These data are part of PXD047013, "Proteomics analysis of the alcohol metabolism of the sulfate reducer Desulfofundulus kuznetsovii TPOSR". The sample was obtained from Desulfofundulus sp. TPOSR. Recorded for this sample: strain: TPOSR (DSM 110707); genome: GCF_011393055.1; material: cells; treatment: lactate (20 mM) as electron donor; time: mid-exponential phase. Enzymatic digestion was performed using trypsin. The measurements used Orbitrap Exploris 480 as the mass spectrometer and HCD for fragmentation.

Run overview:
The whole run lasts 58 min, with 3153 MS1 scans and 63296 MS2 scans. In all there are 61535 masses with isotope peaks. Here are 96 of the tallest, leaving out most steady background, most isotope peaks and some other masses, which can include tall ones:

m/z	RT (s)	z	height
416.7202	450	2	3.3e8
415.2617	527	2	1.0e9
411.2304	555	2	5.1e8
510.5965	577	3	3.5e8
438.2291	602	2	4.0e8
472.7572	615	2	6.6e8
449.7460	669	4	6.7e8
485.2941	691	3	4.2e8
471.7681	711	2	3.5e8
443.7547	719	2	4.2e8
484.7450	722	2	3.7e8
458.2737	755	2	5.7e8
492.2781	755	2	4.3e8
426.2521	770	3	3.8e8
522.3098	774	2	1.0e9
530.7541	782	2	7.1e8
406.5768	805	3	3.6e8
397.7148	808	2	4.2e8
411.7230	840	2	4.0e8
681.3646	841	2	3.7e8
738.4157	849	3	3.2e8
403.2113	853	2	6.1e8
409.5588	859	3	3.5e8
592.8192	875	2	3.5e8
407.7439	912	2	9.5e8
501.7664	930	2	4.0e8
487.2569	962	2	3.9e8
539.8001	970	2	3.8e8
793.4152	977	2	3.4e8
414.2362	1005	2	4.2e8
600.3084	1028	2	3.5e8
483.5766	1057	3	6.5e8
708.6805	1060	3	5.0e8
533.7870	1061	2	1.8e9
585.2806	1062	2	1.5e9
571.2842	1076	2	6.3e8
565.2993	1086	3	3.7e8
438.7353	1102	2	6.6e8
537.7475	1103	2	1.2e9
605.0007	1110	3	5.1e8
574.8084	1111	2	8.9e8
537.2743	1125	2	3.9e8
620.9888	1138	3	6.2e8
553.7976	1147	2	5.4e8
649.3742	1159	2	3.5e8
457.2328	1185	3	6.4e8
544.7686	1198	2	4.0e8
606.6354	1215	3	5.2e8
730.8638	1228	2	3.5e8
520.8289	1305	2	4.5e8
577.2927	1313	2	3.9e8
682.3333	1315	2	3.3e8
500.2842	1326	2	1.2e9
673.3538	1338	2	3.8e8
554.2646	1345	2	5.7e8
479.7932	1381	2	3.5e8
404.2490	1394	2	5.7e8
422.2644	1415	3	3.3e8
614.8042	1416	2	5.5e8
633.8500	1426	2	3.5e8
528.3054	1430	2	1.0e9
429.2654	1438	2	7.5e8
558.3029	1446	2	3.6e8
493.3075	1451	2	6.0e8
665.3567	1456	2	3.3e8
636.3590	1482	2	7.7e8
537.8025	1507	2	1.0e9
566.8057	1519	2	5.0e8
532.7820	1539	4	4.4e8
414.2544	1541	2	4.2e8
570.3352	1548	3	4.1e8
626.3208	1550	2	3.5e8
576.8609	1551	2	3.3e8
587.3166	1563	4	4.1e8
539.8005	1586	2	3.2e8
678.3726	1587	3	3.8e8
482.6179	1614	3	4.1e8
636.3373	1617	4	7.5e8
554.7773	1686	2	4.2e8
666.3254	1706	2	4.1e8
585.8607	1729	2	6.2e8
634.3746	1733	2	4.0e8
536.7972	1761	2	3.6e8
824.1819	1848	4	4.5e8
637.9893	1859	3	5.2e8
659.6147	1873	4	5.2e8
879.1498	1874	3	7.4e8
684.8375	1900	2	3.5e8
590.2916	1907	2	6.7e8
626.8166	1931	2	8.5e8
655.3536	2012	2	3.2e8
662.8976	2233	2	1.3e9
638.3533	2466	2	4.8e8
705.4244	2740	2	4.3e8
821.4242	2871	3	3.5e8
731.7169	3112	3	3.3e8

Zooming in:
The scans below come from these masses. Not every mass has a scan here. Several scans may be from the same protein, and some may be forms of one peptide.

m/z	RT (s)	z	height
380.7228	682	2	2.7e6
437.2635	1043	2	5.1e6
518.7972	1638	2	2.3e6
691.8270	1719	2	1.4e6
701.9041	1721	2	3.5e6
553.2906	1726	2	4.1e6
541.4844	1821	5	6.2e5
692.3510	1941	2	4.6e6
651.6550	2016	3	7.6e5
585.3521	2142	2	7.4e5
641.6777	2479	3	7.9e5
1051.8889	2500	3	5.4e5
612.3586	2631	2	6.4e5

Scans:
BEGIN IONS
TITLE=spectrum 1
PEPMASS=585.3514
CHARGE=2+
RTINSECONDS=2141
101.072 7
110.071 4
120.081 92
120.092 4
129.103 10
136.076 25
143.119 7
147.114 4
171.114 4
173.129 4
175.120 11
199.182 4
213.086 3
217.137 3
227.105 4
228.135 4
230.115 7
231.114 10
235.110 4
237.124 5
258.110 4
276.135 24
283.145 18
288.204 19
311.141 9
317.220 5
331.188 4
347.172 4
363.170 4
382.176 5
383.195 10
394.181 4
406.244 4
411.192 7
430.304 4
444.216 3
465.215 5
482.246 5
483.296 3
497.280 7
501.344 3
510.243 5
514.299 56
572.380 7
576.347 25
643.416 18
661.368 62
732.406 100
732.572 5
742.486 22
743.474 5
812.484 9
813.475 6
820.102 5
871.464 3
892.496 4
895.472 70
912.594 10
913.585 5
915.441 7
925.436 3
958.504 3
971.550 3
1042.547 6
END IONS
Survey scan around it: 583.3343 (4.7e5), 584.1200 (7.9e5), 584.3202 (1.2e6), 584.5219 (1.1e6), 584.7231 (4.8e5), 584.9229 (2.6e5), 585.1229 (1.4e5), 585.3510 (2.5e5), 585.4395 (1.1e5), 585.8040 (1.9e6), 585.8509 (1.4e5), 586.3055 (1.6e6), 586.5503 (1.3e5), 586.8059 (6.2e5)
ID: QEGIVAAALGLK
P(correct): 99%
Fragment annotation: a1 = 101.072, y1-18 = 129.103, y1 = 147.114, a2 = 230.115, b2 = 258.110, y3 = 317.220, b4-17 = 411.192, y4 = 430.304, y5 = 501.344, y6 = 572.380, precursor-18^2 = 576.347, y7 = 643.416, y8 = 742.486, b10-18 = 892.496, y10 = 912.594
Another precursor seems to contribute: GAFYAFPEIR [z=2] - y1 = 175.120, b3 = 276.135, y2 = 288.204, y4 = 514.299, y5 = 661.368, y6 = 732.406, y7 = 895.472, y8 = 1042.547

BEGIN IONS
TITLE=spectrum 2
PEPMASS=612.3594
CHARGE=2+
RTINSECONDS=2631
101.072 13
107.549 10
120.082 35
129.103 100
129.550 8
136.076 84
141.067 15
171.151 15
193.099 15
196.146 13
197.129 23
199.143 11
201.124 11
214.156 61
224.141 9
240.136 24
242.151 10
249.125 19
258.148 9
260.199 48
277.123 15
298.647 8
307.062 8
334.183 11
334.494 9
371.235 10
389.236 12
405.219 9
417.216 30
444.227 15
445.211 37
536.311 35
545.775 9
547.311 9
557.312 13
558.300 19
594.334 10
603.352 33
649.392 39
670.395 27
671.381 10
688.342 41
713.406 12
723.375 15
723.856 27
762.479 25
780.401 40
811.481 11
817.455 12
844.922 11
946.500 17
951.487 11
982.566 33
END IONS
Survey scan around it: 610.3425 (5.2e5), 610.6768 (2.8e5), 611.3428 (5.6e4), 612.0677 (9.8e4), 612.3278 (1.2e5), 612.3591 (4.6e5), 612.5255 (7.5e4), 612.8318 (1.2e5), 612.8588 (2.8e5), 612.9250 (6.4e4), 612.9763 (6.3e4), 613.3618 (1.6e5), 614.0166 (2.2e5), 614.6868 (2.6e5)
ID: QLGYILFEKL
P(correct): 99%
Fragment annotation: a1 = 101.072, imm F = 120.082, imm Y = 136.076, a2 = 214.156, b2-18 = 224.141, int EK-18 = 240.136, b2 = 242.151, int EK = 258.148, y2 = 260.199, y3-18 = 371.235, y3 = 389.236, b4-18 = 444.227, b4-17 = 445.211, y4 = 536.311, b5-18 = 557.312, b5-17 = 558.300, precursor-18^2 = 603.352, y5 = 649.392, b6-18 = 670.395, b6-17 = 671.381, y6 = 762.479, b7-18 = 817.455, b8-18 = 946.500, y8 = 982.566

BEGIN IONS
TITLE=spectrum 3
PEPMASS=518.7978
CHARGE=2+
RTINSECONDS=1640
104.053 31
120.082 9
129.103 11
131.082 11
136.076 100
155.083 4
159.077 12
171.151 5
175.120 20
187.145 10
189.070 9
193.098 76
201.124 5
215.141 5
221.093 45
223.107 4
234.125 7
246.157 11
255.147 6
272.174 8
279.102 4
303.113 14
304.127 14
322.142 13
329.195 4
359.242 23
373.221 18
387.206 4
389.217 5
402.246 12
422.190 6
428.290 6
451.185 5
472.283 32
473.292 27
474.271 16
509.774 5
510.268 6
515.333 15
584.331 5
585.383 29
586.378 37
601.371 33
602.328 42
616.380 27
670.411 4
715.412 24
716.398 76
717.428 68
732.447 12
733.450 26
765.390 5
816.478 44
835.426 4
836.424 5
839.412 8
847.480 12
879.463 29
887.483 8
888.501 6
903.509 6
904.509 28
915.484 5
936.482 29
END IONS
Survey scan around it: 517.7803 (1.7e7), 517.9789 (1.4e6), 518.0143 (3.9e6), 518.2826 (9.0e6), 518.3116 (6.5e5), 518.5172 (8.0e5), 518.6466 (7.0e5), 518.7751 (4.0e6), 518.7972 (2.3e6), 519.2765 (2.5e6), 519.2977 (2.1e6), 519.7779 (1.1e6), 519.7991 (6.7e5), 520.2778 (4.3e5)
ID: GYVTTLLNR
P(correct): 99%
Fragment annotation: imm Y = 136.076, y1 = 175.120, a2 = 193.098, b2 = 221.093, y3 = 402.246, y4 = 515.333, y5 = 616.380, y6 = 717.428
Another precursor seems to contribute: MGNFLVTPR [z=2] - b2 = 189.070, y2 = 272.174, b3 = 303.113, y3 = 373.221, y6 = 732.447, y8 = 903.509

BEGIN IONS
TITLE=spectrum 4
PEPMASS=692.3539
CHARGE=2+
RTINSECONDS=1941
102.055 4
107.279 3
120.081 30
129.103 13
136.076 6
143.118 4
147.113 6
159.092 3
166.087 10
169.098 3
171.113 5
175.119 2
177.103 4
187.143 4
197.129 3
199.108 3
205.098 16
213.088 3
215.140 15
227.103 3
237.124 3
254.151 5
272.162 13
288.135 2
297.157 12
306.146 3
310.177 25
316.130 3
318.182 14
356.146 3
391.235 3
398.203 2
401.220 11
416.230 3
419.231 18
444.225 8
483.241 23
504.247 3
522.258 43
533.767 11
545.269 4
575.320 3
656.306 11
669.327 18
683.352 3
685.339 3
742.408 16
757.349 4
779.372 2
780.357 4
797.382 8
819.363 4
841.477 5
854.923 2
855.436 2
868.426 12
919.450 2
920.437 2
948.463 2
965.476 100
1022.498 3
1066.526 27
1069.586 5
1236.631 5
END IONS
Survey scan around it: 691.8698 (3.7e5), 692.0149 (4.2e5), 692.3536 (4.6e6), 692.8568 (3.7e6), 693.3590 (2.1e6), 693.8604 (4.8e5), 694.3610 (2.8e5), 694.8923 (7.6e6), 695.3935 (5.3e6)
ID: FGITPAQFPDYK
P(correct): 99%
Fragment annotation: imm F = 120.081, y1-18 = 129.103, imm Y = 136.076, int GI-28 = 143.118, y1 = 147.113, int PA = 169.098, int GI = 171.113, a2 = 177.103, int IT-28 = 187.143, int IT-18 = 197.129, int TP = 199.108, b2 = 205.098, int PD = 213.088, int IT = 215.140, int GIT-18 = 254.151, int GIT = 272.162, int PAQ = 297.157, y2 = 310.177, b3 = 318.182, a4 = 391.235, int TPAQ = 398.203, b4-18 = 401.220, b4 = 419.231, int PAQF = 444.225, y8^2 = 483.241, y4-18 = 504.247, y4 = 522.258, y9^2 = 533.767, int PAQFPD = 656.306, y5 = 669.327, precursor-18^2 = 683.352, y6-18 = 779.372, y6-17 = 780.357, y6 = 797.382, y7 = 868.426, y8 = 965.476, y9 = 1066.526, y11 = 1236.631

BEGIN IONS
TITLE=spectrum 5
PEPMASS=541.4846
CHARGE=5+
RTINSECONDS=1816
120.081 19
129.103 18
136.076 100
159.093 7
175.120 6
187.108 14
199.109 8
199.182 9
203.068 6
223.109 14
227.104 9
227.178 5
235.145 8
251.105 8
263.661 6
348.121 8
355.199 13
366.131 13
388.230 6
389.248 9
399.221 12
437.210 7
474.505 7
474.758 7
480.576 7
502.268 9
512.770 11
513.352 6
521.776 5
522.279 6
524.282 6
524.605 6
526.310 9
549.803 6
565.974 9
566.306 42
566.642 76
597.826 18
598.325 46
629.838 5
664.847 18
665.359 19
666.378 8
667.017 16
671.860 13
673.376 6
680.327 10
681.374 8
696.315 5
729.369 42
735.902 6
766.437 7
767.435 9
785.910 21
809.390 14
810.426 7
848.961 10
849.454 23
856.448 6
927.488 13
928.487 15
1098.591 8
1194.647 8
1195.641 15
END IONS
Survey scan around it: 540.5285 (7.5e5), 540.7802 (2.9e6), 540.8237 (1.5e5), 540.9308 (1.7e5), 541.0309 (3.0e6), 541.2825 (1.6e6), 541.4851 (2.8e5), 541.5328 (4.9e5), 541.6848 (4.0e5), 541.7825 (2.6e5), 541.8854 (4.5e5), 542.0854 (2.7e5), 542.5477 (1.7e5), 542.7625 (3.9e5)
ID: ILAHMAGDPNLLEAFRQGQDIHTR
P(correct): 90%
Fragment annotation: imm F = 120.081, y1 = 175.120, a2 = 199.182, b2 = 227.178, y4^2 = 263.661, y13^3 = 524.282, y4 = 526.310, b5 = 566.306, y11^2 = 664.847, y12^2 = 729.369, y13^2 = 785.910, b8 = 809.390

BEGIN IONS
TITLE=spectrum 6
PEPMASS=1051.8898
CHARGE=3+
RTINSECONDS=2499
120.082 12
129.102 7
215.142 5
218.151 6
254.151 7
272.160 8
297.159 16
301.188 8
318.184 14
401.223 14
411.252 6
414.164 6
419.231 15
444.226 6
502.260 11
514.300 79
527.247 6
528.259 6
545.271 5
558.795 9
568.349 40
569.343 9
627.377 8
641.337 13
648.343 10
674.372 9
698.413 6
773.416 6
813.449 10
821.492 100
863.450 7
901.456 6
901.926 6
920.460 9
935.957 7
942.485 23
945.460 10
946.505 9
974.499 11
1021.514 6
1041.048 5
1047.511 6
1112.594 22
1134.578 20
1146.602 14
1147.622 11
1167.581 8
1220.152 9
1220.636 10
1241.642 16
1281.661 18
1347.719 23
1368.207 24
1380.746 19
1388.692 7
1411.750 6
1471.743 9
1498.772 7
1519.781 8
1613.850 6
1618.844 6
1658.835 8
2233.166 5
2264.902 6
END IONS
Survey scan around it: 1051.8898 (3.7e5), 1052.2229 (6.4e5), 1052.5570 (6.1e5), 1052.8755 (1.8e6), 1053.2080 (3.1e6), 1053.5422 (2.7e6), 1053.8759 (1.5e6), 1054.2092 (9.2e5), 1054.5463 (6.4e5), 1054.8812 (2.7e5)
Against scan 4, this peptide measures about 1769.95 Da heavier. Recurring here: that scan's b3 and b4. Moved by the same mass, divided by the ion's charge: scan 4's y8^2 to 1368.207 (y27^2 here).
ID: FGITPAQFPDYKGLVGDPSDNIPGVPGIGPK
P(correct): 90%
Fragment annotation: imm F = 120.082, y1-18 = 129.102, int PGV = 254.151, int GIT = 272.160, int PAQ = 297.159, y3 = 301.188, b3 = 318.184, b4-18 = 401.223, y9^2 = 411.252, int PSDN = 414.164, b4 = 419.231, int PAQF = 444.226, int PSDNI = 527.247, y6 = 568.349, y14^2 = 674.372, y9 = 821.492, b9-17 = 942.485, y23^2 = 1146.602, y24^2 = 1220.152, y14 = 1347.719, y27^2 = 1368.207, y16 = 1519.781, y17 = 1618.844

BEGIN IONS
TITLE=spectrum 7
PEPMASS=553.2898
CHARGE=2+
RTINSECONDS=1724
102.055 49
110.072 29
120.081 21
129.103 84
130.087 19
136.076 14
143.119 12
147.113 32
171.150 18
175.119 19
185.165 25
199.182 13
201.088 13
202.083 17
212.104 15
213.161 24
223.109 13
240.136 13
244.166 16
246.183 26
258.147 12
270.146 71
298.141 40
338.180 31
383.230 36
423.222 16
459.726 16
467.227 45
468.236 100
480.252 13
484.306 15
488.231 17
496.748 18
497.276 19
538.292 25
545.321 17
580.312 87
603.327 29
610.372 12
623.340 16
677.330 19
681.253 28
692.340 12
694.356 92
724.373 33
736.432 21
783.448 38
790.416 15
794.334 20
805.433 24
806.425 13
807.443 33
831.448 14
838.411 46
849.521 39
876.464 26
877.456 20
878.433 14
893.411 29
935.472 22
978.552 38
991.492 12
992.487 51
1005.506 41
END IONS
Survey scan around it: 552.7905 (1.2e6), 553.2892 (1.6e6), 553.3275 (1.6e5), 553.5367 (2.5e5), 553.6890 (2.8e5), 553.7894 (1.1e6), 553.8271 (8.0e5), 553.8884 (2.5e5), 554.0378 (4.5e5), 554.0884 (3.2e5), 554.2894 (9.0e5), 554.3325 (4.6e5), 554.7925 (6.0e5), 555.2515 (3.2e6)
ID: LGPNWYEVK
P(correct): 99%
Fragment annotation: imm E = 102.055, y1-18 = 129.103, y1-17 = 130.087, imm Y = 136.076, a2 = 143.119, y1 = 147.113, y2 = 246.183, y7-17^2 = 459.726, y7^2 = 468.236, y8-17^2 = 488.231, y8^2 = 496.748, y4 = 538.292, y5 = 724.373, y6 = 838.411, y7 = 935.472, y8 = 992.487

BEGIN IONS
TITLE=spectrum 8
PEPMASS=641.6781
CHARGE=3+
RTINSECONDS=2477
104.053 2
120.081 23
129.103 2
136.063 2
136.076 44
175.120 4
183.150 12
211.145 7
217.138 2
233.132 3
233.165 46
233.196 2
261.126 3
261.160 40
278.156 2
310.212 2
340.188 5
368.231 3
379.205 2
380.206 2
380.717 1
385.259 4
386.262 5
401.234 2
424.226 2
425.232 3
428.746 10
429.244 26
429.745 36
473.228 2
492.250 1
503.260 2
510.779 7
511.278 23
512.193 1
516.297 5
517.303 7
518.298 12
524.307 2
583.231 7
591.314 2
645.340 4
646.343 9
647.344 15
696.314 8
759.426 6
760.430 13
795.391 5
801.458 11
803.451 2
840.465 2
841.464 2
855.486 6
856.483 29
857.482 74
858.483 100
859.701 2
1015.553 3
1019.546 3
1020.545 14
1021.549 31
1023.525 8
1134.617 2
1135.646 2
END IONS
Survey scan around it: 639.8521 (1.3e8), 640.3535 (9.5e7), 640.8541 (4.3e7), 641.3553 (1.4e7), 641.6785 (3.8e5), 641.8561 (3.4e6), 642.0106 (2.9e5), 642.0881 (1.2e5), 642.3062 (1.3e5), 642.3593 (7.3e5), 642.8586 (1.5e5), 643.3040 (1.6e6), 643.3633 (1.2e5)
ID: HMENALVLDVPLVVDMK
P(correct): 90%
Fragment annotation: imm M = 104.053, y1-18 = 129.103, y2-17 = 261.126, y2 = 278.156, y7^2 = 401.234, y4 = 492.250, b4 = 512.193, b5 = 583.231, y5 = 591.314, b6 = 696.314, b7 = 795.391, y7 = 801.458, y9 = 1015.553

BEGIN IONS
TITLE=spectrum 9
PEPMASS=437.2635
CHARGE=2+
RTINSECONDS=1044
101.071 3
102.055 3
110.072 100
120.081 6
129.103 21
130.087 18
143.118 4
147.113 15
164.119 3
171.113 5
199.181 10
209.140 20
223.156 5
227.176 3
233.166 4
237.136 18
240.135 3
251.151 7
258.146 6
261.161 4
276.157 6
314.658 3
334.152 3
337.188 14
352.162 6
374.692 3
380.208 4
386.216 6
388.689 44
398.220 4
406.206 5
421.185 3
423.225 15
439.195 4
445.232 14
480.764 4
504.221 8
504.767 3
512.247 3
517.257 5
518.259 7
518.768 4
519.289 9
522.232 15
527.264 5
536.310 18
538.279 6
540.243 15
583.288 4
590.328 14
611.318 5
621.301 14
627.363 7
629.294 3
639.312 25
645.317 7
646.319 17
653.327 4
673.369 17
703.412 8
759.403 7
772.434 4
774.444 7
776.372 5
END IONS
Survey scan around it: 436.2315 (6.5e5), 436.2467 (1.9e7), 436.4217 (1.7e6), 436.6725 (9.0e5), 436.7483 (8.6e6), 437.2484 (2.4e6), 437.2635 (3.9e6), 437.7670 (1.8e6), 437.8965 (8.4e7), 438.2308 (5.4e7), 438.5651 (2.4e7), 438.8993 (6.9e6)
ID: VAIALSGSR
P(correct): 90%
Fragment annotation: a2 = 143.118, b2 = 171.113, y4 = 406.206, y5 = 519.289, y6 = 590.328, y7 = 703.412, y8 = 774.444
Another precursor seems to contribute: HVDSTVHLFEK [z=3] - y1 = 147.113, b2 = 237.136, y2 = 276.157, b3 = 352.162, y3 = 423.225, b4 = 439.195, y4 = 536.310, b5 = 540.243, b6 = 639.312, y5 = 673.369, y6 = 772.434, b7 = 776.372

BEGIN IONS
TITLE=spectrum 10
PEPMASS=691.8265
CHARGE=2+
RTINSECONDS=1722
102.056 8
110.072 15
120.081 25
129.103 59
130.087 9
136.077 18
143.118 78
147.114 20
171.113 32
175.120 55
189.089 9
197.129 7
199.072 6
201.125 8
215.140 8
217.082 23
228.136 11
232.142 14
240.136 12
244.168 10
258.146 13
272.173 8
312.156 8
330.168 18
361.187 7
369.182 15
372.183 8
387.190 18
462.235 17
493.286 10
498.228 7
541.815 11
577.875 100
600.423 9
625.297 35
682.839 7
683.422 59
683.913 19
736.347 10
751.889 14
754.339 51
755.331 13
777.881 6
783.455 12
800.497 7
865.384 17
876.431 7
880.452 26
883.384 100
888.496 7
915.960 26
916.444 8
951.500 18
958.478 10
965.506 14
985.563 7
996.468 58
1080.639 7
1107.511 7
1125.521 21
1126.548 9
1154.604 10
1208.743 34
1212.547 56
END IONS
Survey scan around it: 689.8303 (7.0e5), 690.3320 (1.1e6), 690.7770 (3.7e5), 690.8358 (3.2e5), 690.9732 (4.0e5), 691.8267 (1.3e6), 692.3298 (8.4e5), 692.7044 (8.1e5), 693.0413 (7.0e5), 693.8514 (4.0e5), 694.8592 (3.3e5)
ID: GISELEEYTEGR
P(correct): 99%
Fragment annotation: imm E = 102.056, imm Y = 136.077, a2 = 143.118, b2 = 171.113, y1 = 175.120, int SE-28 = 189.089, int SE-18 = 199.072, int IS = 201.125, int SE = 217.082, y2 = 232.142, b3-18 = 240.136, b3 = 258.146, int ISE-18 = 312.156, int ISE = 330.168, y3 = 361.187, b4-18 = 369.182, b4 = 387.190, y4 = 462.235, y5 = 625.297, y6 = 754.339, y7 = 883.384, y8 = 996.468, y9-18 = 1107.511, y9 = 1125.521, y10 = 1212.547

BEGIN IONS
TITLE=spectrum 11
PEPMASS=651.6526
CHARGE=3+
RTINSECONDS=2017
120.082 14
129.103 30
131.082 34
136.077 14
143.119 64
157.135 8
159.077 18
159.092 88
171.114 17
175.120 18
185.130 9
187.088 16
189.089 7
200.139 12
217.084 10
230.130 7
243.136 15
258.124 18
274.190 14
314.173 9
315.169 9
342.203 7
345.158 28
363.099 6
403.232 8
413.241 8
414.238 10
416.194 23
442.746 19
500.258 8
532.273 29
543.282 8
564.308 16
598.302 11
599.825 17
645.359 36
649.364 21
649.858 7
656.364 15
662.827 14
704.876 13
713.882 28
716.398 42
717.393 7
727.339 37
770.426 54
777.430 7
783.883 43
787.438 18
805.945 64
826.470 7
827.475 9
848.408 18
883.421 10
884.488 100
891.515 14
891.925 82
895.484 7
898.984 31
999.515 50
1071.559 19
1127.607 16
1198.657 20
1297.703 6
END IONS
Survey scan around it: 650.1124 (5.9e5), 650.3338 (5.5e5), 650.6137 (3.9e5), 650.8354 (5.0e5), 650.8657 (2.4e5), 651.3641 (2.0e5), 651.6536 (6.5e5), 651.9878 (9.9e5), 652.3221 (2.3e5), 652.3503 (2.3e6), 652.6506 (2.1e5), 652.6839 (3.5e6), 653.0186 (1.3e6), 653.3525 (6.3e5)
ID: GISELEEYTEGRVWER
P(correct): 90%
Fragment annotation: imm Y = 136.077, a2 = 143.119, imm W = 159.092, b2 = 171.114, y1 = 175.120, y9^2 = 598.302, y10^2 = 662.827, y11^2 = 727.339, y12^2 = 783.883, y13^2 = 848.408, y14-17^2 = 883.421, y14^2 = 891.925

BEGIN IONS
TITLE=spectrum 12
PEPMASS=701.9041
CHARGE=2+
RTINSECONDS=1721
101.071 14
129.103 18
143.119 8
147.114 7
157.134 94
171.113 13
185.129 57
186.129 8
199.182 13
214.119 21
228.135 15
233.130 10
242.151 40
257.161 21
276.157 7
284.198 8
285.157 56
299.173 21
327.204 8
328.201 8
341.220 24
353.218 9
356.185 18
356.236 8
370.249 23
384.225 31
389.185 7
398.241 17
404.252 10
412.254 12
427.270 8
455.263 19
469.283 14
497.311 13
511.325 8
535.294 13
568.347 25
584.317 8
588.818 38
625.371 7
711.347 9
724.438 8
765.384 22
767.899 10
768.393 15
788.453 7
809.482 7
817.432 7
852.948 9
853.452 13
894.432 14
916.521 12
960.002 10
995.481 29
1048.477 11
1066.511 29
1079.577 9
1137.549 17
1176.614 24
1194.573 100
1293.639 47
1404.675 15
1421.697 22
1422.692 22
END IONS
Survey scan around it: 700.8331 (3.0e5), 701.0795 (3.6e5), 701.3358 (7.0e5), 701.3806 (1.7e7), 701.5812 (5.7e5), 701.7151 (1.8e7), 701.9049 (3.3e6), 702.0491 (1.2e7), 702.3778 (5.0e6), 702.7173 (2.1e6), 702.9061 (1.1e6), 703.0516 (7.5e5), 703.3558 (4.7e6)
ID: ILPYQEQALLSK
P(correct): 90%
Fragment annotation: imm Q = 101.071, y1-18 = 129.103, y1 = 147.114, a2 = 199.182, b4-18 = 469.283, y10^2 = 588.818, y7 = 788.453, y8 = 916.521, y9 = 1079.577, y10 = 1176.614
Another precursor seems to contribute: LAGGVAVIQVGAATETEMKEK [z=3] - b2 = 185.129, b3 = 242.151, y2 = 276.157, b4 = 299.173, b5 = 398.241, y3 = 404.252, y4 = 535.294, b7 = 568.347, y6 = 765.384, y7 = 894.432, y8 = 995.481, y9 = 1066.511, y10 = 1137.549, y11 = 1194.573, y12 = 1293.639, y13 = 1421.697

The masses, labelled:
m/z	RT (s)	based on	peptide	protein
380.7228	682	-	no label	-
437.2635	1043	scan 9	VAIALSGSR	polA
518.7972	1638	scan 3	GYVTTLLNR	polA
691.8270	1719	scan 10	GISELEEYTEGR	polA
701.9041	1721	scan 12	ILPYQEQALLSK	polA
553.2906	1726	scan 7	LGPNWYEVK	polA
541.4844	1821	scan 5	ILAHMAGDPNLLEAFRQGQDIHTR	polA
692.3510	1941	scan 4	FGITPAQFPDYK	polA
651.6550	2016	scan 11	GISELEEYTEGRVWER	polA
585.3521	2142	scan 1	QEGIVAAALGLK	polA
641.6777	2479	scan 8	HMENALVLDVPLVVDMK	polA
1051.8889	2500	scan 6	FGITPAQFPDYKGLVGDPSDNIPGVPGIGPK	polA
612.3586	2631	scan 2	QLGYILFEKL	polA

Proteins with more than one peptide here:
- Scans 1, 2, 3, 4, 5, 6, 7, 8, 9, 10, 11 and 12: 12 peptides of DNA polymerase I (polA, A0A1M6FAG6, Desulfofundulus thermosubterraneus). These scans cover residues 154-200, 230-241, 333-353, 543-552, 671-694, 771-779 and 861-886 of its 888 residues.